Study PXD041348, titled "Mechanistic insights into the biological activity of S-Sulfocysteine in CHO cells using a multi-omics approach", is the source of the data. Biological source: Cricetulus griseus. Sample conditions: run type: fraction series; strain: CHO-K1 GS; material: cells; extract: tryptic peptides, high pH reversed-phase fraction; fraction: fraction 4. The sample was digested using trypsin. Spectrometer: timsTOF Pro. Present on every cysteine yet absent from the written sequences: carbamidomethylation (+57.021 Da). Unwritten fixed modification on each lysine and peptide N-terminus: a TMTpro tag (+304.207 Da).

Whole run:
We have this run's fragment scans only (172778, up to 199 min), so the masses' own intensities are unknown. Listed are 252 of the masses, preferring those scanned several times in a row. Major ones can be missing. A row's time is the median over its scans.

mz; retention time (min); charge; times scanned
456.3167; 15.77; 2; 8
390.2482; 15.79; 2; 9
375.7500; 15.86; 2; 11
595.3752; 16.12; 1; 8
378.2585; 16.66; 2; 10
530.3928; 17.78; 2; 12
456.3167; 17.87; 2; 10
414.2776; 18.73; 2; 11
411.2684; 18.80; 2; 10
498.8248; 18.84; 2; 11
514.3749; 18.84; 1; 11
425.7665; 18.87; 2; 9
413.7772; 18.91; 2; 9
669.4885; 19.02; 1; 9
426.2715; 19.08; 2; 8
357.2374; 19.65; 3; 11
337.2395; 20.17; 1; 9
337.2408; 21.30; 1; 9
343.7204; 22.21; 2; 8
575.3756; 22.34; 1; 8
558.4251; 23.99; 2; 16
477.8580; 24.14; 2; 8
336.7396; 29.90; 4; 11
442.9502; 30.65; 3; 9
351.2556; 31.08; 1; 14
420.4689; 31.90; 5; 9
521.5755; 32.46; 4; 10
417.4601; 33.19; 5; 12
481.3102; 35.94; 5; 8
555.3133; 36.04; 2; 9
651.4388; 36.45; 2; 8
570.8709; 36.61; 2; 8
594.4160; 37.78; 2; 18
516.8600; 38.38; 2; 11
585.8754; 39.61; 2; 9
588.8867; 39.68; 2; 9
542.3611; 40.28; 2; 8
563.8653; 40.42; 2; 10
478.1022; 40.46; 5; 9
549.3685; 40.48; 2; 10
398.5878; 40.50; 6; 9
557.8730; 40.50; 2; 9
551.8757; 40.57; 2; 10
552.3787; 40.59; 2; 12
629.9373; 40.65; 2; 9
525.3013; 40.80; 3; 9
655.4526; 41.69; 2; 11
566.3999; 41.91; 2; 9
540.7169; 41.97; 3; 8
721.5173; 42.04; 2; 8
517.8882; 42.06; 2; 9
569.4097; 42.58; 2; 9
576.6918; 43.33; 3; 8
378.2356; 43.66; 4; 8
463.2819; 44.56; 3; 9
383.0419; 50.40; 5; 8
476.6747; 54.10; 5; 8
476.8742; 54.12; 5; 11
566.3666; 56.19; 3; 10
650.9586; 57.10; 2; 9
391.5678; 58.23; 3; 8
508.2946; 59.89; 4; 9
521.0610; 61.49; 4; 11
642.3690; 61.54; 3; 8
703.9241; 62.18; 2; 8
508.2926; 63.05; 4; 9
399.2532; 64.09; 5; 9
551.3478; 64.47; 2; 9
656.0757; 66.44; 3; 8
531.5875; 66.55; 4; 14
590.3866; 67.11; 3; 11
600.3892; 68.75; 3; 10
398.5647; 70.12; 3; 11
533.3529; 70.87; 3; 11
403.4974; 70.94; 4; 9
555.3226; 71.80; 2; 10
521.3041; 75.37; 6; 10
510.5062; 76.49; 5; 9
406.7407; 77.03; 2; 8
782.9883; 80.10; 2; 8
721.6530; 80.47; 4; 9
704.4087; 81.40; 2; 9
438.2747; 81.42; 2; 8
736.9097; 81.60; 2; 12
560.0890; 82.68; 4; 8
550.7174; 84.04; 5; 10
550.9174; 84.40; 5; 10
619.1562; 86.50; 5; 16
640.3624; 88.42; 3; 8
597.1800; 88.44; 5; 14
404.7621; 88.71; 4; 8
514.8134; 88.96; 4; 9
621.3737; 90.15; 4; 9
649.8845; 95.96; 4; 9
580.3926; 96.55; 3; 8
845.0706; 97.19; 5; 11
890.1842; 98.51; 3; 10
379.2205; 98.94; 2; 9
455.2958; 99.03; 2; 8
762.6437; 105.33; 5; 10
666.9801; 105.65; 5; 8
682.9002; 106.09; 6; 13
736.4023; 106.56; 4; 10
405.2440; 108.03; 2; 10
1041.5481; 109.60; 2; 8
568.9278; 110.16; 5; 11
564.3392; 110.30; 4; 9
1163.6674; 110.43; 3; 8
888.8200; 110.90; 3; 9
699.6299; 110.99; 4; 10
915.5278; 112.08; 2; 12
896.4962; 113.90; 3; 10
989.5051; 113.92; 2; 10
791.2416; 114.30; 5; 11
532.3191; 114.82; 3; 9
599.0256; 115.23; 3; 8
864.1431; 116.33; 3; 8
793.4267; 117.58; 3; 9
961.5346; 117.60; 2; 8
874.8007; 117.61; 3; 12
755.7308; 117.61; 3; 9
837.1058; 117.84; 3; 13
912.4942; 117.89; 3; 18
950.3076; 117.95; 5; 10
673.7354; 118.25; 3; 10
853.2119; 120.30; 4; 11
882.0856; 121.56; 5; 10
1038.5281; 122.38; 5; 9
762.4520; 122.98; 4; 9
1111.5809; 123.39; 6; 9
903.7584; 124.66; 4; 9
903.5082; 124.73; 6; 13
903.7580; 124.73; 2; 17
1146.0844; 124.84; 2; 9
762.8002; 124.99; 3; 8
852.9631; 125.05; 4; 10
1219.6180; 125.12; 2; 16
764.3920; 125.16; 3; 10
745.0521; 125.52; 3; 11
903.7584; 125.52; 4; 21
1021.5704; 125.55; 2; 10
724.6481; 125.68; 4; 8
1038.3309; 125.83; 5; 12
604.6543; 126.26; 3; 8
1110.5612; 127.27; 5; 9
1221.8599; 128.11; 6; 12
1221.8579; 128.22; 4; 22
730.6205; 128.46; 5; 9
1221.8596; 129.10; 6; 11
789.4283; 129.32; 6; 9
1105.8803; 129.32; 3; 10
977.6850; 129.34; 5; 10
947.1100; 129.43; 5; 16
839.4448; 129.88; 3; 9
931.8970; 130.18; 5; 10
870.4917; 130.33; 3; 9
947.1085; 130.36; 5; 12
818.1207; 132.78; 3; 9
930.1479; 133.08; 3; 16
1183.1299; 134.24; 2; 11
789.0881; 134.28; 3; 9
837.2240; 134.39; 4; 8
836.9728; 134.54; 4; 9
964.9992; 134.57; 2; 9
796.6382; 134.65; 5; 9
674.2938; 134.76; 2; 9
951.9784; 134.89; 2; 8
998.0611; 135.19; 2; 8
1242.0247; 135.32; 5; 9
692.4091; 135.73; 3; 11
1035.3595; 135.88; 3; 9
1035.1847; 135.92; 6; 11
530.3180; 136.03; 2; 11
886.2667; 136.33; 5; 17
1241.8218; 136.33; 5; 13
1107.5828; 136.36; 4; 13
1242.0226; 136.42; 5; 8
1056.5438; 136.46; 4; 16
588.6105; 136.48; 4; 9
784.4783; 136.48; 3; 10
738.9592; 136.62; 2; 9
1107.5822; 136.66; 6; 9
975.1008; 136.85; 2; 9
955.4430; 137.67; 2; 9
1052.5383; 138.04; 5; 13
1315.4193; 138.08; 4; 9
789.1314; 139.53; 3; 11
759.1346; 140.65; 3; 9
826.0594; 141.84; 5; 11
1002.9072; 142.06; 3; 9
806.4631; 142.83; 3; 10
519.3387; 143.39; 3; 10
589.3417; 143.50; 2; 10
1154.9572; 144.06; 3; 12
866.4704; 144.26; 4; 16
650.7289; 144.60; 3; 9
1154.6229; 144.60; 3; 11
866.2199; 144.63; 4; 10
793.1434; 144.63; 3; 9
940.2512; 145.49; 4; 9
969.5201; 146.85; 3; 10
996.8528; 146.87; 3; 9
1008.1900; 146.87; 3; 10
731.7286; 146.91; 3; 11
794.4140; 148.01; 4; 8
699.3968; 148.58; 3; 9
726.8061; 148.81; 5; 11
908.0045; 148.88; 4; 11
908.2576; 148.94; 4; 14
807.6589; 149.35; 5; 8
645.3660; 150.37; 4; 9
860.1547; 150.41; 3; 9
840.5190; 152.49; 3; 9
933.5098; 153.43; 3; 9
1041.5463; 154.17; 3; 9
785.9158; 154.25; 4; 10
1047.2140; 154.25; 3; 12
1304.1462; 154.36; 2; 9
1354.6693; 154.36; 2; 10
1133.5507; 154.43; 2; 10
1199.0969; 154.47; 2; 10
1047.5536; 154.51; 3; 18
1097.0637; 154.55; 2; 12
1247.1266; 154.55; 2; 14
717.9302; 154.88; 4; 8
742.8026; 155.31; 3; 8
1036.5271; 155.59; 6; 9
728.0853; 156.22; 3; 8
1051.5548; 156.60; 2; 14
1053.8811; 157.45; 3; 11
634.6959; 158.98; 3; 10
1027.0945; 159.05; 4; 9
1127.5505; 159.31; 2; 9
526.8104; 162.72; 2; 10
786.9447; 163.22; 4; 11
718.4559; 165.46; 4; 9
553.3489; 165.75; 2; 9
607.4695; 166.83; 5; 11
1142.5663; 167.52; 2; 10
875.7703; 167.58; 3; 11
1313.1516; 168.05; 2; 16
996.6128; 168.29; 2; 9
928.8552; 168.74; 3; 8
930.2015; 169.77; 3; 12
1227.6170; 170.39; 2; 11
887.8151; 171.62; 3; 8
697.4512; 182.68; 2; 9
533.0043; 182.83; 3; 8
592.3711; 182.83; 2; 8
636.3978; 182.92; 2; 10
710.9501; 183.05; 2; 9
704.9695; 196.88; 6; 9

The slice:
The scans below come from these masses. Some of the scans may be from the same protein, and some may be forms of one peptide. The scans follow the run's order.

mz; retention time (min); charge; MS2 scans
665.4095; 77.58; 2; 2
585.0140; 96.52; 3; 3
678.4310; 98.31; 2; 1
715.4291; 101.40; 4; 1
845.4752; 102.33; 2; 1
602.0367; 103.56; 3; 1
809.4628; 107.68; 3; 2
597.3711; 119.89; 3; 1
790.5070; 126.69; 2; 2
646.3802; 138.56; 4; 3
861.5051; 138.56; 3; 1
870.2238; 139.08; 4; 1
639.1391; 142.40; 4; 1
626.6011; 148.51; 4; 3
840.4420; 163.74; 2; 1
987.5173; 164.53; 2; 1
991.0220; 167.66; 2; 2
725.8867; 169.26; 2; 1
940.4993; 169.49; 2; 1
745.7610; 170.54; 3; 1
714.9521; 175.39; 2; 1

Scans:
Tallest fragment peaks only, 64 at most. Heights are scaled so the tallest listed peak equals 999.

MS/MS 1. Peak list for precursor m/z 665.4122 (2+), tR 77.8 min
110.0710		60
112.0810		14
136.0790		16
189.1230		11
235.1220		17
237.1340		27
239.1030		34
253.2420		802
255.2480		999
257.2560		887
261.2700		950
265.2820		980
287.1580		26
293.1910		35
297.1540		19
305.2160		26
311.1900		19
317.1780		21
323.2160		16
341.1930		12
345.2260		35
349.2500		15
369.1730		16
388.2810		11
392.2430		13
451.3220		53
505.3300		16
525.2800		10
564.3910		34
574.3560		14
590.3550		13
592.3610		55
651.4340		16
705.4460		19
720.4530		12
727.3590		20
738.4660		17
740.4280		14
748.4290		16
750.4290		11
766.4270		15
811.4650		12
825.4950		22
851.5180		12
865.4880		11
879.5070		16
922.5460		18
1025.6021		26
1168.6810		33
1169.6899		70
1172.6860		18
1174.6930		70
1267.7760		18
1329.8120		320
Rank 1: SLSSSLK
Confidence: 80%
Runners-up: SISSSLK, 10%
The I/L forms fit the peaks equally well.
Fragment assignments for the leading candidate:
intact tag 305.2160
b1 392.2430
y1 451.3220
b2 505.3300
b3-H2O 574.3560
b3 592.3610
y3 651.4340
y4-H2O 720.4530
y4 738.4660
b5 766.4270
y5 825.4950
a6 851.5180
b6 879.5070
parent 1329.8120

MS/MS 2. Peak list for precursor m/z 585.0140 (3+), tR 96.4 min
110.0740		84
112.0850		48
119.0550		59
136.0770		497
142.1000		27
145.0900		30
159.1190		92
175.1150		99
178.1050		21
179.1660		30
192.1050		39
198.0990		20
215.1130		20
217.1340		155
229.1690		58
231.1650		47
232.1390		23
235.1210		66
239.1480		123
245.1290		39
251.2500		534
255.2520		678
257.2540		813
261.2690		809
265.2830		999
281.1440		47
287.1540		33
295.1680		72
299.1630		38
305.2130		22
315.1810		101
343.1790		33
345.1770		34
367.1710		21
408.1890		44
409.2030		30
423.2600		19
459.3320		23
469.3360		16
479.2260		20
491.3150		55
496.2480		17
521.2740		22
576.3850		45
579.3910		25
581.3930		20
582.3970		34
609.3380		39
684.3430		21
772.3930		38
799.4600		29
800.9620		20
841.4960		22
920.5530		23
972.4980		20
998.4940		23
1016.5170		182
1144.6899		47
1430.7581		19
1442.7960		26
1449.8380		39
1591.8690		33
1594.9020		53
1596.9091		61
Rank 1: KPFYLYTGR
Confidence: 99%
Runners-up: none close
Fragment assignments:
R-NH3 immonium 112.0850
Y immonium 136.0770
y1 175.1150
y2-NH3 215.1130
y2 232.1390
intact tag 305.2130
y3-H2O 315.1810
y4-NH3 479.2260
b3(2+) 491.3150
y4 496.2480
y5 609.3380
y6 772.3930
y8-H2O 998.4940
y8 1016.5170
b4 1144.6899

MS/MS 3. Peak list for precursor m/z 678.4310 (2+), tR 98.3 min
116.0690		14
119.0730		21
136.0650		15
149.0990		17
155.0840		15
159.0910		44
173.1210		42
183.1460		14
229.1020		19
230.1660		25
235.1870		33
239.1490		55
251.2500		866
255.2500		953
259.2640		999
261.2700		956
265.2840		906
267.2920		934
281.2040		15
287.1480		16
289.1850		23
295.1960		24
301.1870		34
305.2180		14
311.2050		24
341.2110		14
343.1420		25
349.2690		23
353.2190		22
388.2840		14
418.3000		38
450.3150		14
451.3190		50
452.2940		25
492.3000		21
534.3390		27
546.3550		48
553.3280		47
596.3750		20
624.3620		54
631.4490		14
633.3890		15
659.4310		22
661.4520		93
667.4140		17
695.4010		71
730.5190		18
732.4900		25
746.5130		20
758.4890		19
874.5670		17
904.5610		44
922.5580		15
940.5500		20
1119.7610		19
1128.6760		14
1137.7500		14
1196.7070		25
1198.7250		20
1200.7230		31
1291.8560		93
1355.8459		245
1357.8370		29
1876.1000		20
Rank 1: FTAAPLK
Confidence: 90%
Runners-up: none close
Fragment assignments:
y1 451.3190
b2 553.3280
a3 596.3750
b3 624.3620
y3 661.4520
b4 695.4010
y4 732.4900
parent 1355.8459

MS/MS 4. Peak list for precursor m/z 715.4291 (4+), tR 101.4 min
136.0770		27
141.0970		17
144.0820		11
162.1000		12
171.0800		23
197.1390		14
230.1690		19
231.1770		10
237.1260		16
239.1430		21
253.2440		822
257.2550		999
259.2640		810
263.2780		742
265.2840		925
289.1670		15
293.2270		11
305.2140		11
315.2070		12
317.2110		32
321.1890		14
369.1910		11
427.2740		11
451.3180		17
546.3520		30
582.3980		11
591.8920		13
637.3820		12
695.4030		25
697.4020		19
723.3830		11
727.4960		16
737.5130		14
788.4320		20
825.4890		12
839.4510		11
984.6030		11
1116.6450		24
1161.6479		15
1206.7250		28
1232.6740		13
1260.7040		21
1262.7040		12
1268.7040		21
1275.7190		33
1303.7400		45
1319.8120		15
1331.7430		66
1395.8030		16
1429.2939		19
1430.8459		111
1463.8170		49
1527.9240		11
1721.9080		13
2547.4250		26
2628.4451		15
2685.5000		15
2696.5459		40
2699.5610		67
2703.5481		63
Rank 1: KDYTSGAMLTGELKK
Confidence: 90%
Runners-up: none close
Fragment assignments:
Y immonium 136.0770
intact tag 305.2140
y1 451.3180
y5(2+) 591.8920
b8-NH3(2+) 723.3830
b1 737.5130
b9(2+) 788.4320
b4 1116.6450
b6 1260.7040
a7 1303.7400
b7 1331.7430
y8 1527.9240

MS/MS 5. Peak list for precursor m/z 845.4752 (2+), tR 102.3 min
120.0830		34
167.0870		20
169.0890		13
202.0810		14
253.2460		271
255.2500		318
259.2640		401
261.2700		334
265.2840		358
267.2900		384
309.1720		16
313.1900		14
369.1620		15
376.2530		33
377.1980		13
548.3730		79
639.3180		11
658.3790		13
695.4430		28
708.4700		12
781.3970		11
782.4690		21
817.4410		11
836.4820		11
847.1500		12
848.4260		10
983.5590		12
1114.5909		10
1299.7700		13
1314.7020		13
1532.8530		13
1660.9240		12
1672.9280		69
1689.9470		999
Rank 1: APSFSNSFPK
Confidence: 80%
Runners-up: none close
Fragment assignments:
F immonium 120.0830
b1 376.2530
y2 548.3730
y3 695.4430
y4 782.4690
parent-H2O(2+) 836.4820
y6 983.5590
y9 1314.7020
parent 1689.9470

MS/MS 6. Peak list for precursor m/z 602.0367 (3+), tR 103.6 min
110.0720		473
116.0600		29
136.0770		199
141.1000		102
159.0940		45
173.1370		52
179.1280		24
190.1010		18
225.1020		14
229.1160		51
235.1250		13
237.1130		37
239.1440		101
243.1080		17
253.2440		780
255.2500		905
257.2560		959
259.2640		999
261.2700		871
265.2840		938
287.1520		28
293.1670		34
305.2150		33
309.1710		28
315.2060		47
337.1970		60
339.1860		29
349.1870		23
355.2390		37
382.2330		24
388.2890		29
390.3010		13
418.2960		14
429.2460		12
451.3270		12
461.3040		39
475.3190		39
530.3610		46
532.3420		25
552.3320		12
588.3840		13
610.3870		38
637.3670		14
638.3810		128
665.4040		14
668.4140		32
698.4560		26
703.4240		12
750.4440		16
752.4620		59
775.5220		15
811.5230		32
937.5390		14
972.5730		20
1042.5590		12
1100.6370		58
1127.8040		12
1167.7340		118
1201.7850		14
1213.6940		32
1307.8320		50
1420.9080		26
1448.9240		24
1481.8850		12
Rank 1: IGYPKPALLHS
Confidence: 80%
Runners-up: none close
Fragment assignments:
H immonium 110.0720
Y immonium 136.0770
y2-H2O 225.1020
y2 243.1080
intact tag 305.2150
a1 390.3010
b1 418.2960
b2 475.3190
a3 610.3870
y6 637.3670
b3 638.3810
y9(2+) 665.4040
b7(2+) 668.4140
b5 1167.7340
a8 1420.9080
b8 1448.9240

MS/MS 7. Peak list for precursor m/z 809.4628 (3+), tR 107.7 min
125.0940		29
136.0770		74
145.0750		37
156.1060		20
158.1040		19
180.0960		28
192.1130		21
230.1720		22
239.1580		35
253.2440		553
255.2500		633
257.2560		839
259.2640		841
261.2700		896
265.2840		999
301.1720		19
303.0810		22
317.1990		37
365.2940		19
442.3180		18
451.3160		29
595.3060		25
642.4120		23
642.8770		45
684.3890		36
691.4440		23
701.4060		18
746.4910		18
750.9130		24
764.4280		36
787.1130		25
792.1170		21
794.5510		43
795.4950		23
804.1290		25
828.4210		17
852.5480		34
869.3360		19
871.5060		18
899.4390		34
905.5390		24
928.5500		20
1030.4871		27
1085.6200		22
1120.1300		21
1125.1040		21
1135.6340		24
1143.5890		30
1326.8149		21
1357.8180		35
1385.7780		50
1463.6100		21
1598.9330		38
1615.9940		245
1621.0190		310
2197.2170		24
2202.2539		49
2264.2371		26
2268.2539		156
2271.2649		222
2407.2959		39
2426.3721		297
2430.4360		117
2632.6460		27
Rank 1: DYTSGAMLTGELKK
Confidence: 90%
Runners-up: none close
Fragment assignments:
Y immonium 136.0770
y2(2+) 442.3180
y1 451.3160
y6(2+) 642.4120
b5 828.4210
b6 899.4390
b7 1030.4871
b8 1143.5890
parent 2426.3721

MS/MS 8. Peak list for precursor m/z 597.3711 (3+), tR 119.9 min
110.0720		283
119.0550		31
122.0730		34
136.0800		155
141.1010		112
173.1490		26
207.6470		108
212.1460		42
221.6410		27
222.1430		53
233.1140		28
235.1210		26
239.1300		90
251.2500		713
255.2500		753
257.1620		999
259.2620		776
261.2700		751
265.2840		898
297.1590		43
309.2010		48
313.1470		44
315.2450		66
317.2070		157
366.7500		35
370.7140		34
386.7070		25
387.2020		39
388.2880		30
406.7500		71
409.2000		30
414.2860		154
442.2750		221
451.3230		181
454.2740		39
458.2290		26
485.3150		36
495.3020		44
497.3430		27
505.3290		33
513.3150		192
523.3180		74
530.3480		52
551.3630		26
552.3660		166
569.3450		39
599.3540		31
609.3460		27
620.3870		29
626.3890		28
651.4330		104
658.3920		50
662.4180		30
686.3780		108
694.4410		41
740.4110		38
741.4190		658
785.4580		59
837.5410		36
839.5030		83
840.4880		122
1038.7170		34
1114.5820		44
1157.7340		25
Rank 1: HALDVLSVVTK
Confidence: 99%
Runners-up: none close
Fragment assignments:
H immonium 110.0720
b1(2+) 221.6410
b2(2+) 257.1620
y4-H2O(2+) 366.7500
a1 414.2860
b1 442.2750
y1 451.3230
a2 485.3150
b2-H2O 495.3020
b2 513.3150
y2 552.3660
b3 626.3890
y3 651.4330
b4 741.4190
y5 837.5410
b5 840.4880

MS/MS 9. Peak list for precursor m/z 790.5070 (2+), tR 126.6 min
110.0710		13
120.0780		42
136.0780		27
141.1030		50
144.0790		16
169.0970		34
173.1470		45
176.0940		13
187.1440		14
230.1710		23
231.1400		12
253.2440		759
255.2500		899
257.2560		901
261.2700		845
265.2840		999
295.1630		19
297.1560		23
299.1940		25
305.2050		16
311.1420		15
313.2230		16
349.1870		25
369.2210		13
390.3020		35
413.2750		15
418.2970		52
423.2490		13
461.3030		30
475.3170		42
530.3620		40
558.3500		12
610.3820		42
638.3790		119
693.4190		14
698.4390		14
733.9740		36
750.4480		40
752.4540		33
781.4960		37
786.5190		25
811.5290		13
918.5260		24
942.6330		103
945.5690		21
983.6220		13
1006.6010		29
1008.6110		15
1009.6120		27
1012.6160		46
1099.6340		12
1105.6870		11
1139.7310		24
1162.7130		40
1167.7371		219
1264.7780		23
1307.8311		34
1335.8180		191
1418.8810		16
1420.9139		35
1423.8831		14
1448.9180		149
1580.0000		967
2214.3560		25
Rank 1: IGYPKPALL
Confidence: 90%
Runners-up: none close
Fragment assignments:
Y immonium 136.0780
a1 390.3020
y4 413.2750
b1 418.2970
b2 475.3170
a3 610.3820
b3 638.3790
parent-H2O(2+) 781.4960
y6 942.6330
y7 1105.6870
y8 1162.7130
b5 1167.7371
b6 1264.7780
a7 1307.8311
b7 1335.8180
a8 1420.9139
b8 1448.9180
parent 1580.0000

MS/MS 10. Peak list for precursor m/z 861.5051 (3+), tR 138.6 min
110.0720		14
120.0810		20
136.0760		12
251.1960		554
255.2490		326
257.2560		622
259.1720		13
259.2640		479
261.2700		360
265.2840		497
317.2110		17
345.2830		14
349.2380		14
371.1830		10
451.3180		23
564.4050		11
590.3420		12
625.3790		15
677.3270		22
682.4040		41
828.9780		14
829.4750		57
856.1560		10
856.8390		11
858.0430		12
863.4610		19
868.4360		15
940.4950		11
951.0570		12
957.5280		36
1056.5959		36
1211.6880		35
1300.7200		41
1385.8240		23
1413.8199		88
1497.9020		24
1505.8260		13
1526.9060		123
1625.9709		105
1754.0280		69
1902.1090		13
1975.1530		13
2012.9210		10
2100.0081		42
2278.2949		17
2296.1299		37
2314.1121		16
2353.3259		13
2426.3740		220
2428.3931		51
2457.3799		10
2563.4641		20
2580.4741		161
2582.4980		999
Rank 1: GIDYDKLIVQFGSSK
Confidence: 90%
Runners-up: none close
Fragment assignments:
F immonium 120.0810
Y immonium 136.0760
y1 451.3180
b3 590.3420
y3 625.3790
y4 682.4040
y5 829.4750
y10(2+) 858.0430
b5 868.4360
y6-NH3 940.4950
b11(2+) 951.0570
y6 957.5280
y7 1056.5959
a7 1385.8240
b7 1413.8199
b8 1526.9060
b9 1625.9709
b10 1754.0280
y12-H2O 1975.1530
parent 2582.4980

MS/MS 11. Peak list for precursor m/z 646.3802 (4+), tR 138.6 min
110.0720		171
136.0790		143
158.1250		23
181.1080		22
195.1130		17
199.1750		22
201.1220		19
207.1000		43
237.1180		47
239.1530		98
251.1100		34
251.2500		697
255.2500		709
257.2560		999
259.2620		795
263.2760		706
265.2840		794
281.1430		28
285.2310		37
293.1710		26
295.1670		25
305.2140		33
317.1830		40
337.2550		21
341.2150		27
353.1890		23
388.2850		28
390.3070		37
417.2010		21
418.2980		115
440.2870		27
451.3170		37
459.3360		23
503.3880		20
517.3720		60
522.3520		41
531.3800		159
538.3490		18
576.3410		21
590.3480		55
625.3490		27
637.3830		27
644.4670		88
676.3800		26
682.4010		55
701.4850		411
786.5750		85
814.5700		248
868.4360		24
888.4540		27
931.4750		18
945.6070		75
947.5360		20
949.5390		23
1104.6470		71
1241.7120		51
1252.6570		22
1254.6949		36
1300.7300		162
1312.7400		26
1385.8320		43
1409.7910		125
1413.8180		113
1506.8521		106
Same neutral mass as scan 10, in a different charge state and at about the same time. Shared peaks include scan 10's b3, b5, b7, y1 and y4.
Rank 1: GIDYDKLIVQFGSSK
Confidence: 90%
Runners-up: none close
Fragment assignments:
intact tag 305.2140
y1 451.3170
y2 538.3490
y8-H2O(2+) 576.3410
b3 590.3480
y4 682.4010
b5 868.4360
b6 1300.7300
b7 1413.8180

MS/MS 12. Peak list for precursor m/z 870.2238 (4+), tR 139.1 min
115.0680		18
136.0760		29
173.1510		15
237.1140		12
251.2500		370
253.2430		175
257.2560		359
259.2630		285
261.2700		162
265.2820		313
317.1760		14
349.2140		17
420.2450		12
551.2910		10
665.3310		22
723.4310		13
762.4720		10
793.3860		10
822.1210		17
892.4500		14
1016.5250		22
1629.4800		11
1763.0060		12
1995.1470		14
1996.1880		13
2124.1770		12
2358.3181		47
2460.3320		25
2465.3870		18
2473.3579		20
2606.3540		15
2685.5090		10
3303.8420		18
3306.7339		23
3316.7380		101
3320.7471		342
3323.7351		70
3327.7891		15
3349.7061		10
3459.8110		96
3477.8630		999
Rank 1: DMNQVLDAYENKKPFYLYTGR
Confidence: 90%
Runners-up: none close
Fragment assignments:
Y immonium 136.0760
b1 420.2450
b2 551.2910
b3 665.3310
b4 793.3860
b5 892.4500
y8 1016.5250
y11 1995.1470
y12 2124.1770
y14 2358.3181
y15 2473.3579
y17 2685.5090
parent 3477.8630

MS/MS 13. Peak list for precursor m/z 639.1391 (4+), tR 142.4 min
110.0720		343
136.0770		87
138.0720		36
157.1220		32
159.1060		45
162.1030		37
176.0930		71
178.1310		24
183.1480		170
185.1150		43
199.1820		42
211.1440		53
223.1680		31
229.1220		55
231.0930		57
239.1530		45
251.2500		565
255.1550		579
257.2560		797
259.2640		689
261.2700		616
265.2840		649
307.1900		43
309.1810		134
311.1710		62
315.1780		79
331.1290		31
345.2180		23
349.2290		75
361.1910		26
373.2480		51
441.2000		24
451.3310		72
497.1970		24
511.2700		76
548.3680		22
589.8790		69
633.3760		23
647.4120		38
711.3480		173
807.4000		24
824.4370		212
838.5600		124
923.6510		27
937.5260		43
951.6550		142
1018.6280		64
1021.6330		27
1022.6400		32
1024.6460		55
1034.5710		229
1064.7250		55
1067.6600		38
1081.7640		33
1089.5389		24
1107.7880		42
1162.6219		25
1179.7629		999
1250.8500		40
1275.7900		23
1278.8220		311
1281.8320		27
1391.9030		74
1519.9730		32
Rank 1: KTLIDVLQPLIAEHQAR
Confidence: 99%
Runners-up: none close
Fragment assignments:
H immonium 110.0720
y4 511.2700
y6 711.3480
y7-NH3 807.4000
y7 824.4370
b2 838.5600
a3 923.6510
y8 937.5260
b3 951.6550
y9 1034.5710
b4 1064.7250
y10 1162.6219
b5 1179.7629
b6 1278.8220
b7 1391.9030
b8 1519.9730

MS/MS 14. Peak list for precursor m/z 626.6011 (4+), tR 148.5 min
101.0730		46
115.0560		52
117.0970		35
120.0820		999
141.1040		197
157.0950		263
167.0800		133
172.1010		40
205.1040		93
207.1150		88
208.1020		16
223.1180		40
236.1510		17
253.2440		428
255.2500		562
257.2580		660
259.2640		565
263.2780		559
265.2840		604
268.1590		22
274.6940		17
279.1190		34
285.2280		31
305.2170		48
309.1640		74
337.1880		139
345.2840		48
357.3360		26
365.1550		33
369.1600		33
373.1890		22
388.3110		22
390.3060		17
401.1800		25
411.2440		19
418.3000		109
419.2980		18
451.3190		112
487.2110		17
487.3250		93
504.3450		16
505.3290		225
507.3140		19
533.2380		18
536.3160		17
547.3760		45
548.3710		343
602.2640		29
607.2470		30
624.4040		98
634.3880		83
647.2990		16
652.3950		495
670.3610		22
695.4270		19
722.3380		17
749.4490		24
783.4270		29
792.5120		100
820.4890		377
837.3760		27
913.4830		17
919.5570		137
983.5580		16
Rank 1: ISFPAVQAAPSFSNSFPK
Confidence: 99%
Runners-up: none close
Fragment assignments:
F immonium 120.0820
y2(2+) 274.6940
a1 390.3060
b1 418.3000
y1 451.3190
b2-H2O 487.3250
b2 505.3290
int(PSFSN) 533.2380
y2 548.3710
a3 624.4040
b3-H2O 634.3880
b3 652.3950
b4 749.4490
b5 820.4890
b6 919.5570
y6 983.5580

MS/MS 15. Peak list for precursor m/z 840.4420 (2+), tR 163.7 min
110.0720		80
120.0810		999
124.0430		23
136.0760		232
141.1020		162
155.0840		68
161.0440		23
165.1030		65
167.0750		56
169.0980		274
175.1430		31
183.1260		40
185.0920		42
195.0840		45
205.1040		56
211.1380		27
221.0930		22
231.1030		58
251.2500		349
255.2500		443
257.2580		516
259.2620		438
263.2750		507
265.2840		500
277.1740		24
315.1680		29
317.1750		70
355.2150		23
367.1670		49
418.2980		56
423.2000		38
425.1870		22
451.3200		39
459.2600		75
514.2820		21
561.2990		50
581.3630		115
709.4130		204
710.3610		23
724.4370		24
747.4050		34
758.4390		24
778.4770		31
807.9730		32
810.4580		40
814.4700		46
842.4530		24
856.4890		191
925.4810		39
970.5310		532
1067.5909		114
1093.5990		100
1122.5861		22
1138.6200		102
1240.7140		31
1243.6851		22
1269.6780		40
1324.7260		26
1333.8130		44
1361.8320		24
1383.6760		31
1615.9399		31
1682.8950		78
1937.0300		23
Rank 1: LYQFNPAFFQT
Confidence: 99%
Runners-up: none close
Fragment assignments:
F immonium 120.0810
Y immonium 136.0760
b1 418.2980
int(FFQ) 423.2000
b2 581.3630
b3 709.4130
b4 856.4890
b5 970.5310
b6 1067.5909
b7 1138.6200

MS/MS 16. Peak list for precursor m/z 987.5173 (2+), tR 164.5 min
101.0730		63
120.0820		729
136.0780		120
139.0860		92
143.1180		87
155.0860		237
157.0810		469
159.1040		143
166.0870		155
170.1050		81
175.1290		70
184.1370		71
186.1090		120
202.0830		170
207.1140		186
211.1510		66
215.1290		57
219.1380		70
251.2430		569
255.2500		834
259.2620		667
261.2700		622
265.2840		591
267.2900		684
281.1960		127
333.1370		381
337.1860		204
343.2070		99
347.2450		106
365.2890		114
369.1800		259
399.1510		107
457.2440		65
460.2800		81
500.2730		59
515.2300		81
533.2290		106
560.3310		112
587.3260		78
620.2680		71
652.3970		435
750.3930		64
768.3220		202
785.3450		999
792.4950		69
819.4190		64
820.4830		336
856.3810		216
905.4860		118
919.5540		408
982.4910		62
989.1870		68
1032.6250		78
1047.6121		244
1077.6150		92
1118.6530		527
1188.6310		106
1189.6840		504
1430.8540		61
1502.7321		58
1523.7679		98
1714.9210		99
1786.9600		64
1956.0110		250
Against scan 14, this peptide measures about 529.36 Da lighter. Recurring here: that scan's b3, b5 and b6.
Rank 1: ISFPAVQAAPSFSNSF
Confidence: 90%
Runners-up: none close
Fragment assignments:
F immonium 120.0820
y1 166.0870
int(PSFSNS) 620.2680
b3 652.3970
y7-NH3 768.3220
y7 785.3450
a5 792.4950
b5 820.4830
y8 856.3810
b6 919.5540
b7 1047.6121
b8 1118.6530
b9 1189.6840

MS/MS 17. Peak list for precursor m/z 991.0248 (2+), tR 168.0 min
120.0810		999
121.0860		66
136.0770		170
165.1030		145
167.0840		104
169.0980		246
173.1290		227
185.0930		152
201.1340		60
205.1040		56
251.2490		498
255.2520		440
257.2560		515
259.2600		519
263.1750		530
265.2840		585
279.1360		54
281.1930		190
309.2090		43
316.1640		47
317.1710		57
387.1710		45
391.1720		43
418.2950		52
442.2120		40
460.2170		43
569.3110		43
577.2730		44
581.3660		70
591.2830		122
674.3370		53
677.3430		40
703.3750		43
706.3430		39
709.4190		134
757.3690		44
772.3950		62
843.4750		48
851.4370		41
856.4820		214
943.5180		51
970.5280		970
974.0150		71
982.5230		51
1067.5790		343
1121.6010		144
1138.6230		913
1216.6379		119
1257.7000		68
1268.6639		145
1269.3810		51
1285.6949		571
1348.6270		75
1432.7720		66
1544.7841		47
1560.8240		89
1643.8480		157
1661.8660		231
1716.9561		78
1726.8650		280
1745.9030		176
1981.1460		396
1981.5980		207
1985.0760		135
Against scan 15, the neutral mass is about 301.17 Da heavier. Shared peaks include that scan's b1, b2, b3, b4, b5, b6 and b7.
Rank 1: LYQFNPAFFQTTVT
Confidence: 99%
Runners-up: none close
Fragment assignments:
F immonium 120.0810
F immonium+i 121.0860
Y immonium 136.0770
int(PA) 169.0980
int(PAF) 316.1640
b1 418.2950
b2 581.3660
b3 709.4190
b4 856.4820
b5 970.5280
parent-NH3(2+) 982.5230
b6 1067.5790
b7-NH3 1121.6010
b7 1138.6230
a8 1257.7000
b8-NH3 1268.6639
b8 1285.6949
b9 1432.7720
b10 1560.8240
b11-H2O 1643.8480
b11 1661.8660
b12-NH3 1745.9030

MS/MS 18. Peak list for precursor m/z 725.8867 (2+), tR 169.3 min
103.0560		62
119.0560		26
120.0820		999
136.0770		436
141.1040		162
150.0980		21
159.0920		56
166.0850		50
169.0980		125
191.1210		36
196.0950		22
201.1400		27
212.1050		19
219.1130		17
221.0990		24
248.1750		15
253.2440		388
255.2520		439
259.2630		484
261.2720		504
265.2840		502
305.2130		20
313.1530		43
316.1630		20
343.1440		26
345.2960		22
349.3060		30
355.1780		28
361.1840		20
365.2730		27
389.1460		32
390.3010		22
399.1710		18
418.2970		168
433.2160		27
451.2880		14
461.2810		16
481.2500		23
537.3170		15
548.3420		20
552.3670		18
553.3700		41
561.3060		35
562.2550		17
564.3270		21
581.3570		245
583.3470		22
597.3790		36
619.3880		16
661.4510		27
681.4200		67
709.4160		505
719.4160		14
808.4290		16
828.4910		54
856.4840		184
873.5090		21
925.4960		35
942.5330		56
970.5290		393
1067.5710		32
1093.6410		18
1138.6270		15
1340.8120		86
Against scan 15, this peptide measures about 229.11 Da lighter. The peaks in common include scan 15's b1, b2, b3, b4, b5, b6 and b7.
Rank 1: LYQFNPAFF
Confidence: 99%
Runners-up: none close
Fragment assignments:
F immonium 120.0820
Y immonium 136.0770
y1 166.0850
int(PA) 169.0980
int(AF) 219.1130
intact tag 305.2130
y2 313.1530
int(PAF) 316.1630
a1 390.3010
b1 418.2970
y4 481.2500
a2 553.3700
b2 581.3570
a3 681.4200
b3 709.4160
a4 828.4910
b4 856.4840
a5 942.5330
b5 970.5290
b6 1067.5710
b7 1138.6270

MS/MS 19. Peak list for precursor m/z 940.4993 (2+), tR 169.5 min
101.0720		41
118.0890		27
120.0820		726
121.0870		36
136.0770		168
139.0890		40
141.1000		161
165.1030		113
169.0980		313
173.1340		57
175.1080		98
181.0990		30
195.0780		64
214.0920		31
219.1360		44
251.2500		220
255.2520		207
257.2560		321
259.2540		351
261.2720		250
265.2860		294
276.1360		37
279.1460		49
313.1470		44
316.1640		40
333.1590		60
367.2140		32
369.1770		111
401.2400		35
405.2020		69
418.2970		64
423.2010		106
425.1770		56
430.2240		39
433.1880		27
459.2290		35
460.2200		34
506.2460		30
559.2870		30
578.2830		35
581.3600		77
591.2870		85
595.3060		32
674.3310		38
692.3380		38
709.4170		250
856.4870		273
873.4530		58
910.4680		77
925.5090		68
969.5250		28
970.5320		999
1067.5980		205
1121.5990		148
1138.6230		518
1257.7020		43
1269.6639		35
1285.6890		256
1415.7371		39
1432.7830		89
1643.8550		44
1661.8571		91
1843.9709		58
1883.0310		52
Against scan 17, the neutral mass is about 101.05 Da lighter. Shared peaks include scan 17's b2, b3, b4, b5, b6, b7, b8 and b11.
Rank 1: LYQFNPAFFQTTV
Confidence: 99%
Runners-up: none close
Fragment assignments:
Q immonium 101.0720
F immonium 120.0820
F immonium+i 121.0870
Y immonium 136.0770
int(PA) 169.0980
y2 219.1360
int(QF) 276.1360
int(PAF) 316.1640
b1 418.2970
int(FFQ) 423.2010
y4-H2O 430.2240
y5-NH3 578.2830
b2 581.3600
y5 595.3060
int(PAFFQT) 692.3380
b3 709.4170
b4 856.4870
y8 910.4680
b5 970.5320
b6 1067.5980
b7-NH3 1121.5990
b7 1138.6230
a8 1257.7020
b8 1285.6890
b9-NH3 1415.7371
b11-H2O 1643.8550
b11 1661.8571

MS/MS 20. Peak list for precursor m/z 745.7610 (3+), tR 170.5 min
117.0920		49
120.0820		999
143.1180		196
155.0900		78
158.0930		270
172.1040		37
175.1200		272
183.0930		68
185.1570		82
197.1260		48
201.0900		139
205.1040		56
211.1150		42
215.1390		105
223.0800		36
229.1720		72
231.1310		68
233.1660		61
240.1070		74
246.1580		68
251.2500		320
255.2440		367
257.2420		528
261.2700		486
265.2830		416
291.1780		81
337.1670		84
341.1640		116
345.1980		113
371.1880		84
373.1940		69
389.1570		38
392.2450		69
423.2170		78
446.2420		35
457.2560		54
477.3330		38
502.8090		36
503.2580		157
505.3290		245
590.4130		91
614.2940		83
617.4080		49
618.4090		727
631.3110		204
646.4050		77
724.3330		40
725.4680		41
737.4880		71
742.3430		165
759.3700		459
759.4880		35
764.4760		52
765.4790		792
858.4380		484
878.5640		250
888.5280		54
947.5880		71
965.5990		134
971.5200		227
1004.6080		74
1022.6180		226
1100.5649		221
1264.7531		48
Rank 1: SLLFLSGLELVQQGAEAR
Confidence: 99%
Runners-up: none close
Fragment assignments:
F immonium 120.0820
y1-NH3 158.0930
y1 175.1200
y2 246.1580
y7-H2O(2+) 371.1880
b1 392.2450
y4 446.2420
a2 477.3330
y5 503.2580
b2 505.3290
a3 590.4130
y6-NH3 614.2940
b3 618.4090
y6 631.3110
a4 737.4880
y7-NH3 742.3430
y7 759.3700
b4 765.4790
y8 858.4380
b5 878.5640
b6-H2O 947.5880
b6 965.5990
y9 971.5200
b7-H2O 1004.6080
b7 1022.6180
y10 1100.5649
b9 1264.7531

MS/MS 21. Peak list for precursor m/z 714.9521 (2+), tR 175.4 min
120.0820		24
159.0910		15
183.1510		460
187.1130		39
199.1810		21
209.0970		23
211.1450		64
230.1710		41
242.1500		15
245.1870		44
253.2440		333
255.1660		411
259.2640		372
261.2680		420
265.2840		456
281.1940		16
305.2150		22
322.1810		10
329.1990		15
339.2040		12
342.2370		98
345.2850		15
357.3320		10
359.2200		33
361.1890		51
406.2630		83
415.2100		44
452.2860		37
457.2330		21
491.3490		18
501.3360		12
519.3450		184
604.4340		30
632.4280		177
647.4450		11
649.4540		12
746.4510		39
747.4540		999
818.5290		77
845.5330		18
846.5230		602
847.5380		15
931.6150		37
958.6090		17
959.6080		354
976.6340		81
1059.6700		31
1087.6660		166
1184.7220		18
Rank 1: TLIDVLQPLI
Confidence: 99%
Runners-up: none close
Fragment assignments:
int(PL) 211.1450
int(LQ) 242.1500
y2 245.1870
intact tag 305.2150
int(LQP) 339.2040
y3 342.2370
b1 406.2630
y4-H2O 452.2860
a2 491.3490
b2-H2O 501.3360
b2 519.3450
a3 604.4340
b3 632.4280
b4 747.4540
a5 818.5290
b5 846.5230
a6 931.6150
b6 959.6080
a7 1059.6700
b7 1087.6660
b8 1184.7220

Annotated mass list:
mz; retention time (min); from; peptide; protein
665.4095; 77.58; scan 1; SLSSSLK (I or L uncertain); Inhibitor of Bruton tyrosine kinase (A0A9J7FRT4)
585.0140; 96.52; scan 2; KPFYLYTGR; Wars1
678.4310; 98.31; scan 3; FTAAPLK; Mtx1
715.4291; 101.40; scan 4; KDYTSGAMLTGELKK; Wars1
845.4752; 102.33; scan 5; APSFSNSFPK (uncertain); Wars1, if the peptide is right
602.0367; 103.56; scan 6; IGYPKPALLHS (uncertain); Wars1, if the peptide is right
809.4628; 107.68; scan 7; DYTSGAMLTGELKK; Wars1
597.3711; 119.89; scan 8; HALDVLSVVTK; Inhibitor of Bruton tyrosine kinase (A0A9J7FRT4)
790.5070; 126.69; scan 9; IGYPKPALL; Wars1
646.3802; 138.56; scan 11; GIDYDKLIVQFGSSK; Wars1
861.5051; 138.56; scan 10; GIDYDKLIVQFGSSK; Wars1
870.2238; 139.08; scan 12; DMNQVLDAYENKKPFYLYTGR; Wars1
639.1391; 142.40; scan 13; KTLIDVLQPLIAEHQAR; Wars1
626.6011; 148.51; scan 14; ISFPAVQAAPSFSNSFPK; Wars1
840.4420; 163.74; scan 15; LYQFNPAFFQT; Eif3k
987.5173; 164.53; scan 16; ISFPAVQAAPSFSNSF; Wars1
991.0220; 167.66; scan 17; LYQFNPAFFQTTVT; Eif3k
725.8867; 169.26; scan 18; LYQFNPAFF; Eif3k
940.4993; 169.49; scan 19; LYQFNPAFFQTTV; Eif3k
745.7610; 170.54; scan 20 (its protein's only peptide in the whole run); SLLFLSGLELVQQGAEAR; Tp53rk (rests on one peptide)
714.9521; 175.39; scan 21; TLIDVLQPLI; Wars1

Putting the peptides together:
- Scans 1 and 8: 2 peptides of Inhibitor of Bruton tyrosine kinase (LOC100751546, A0A9J7FRT4). These scans cover residues 18-28 and 423-429 of its 1356 residues.
- Scans 2, 4, 7, 9, 10, 11, 12, 13, 14, 16 and 21: 10 peptides of Tryptophan--tRNA ligase, cytoplasmic (Wars1, A0A8C2MNR7). These scans cover residues 101-115, 146-166, 282-299, 331-339 and 422-452 of its 481 residues. Scans 5 and 6 may belong here too.
- Scans 15, 17, 18 and 19: 4 peptides of Eukaryotic translation initiation factor 3 subunit K (Eif3k, A0A8C2MH34). These scans cover residues 53-66 of its 218 residues.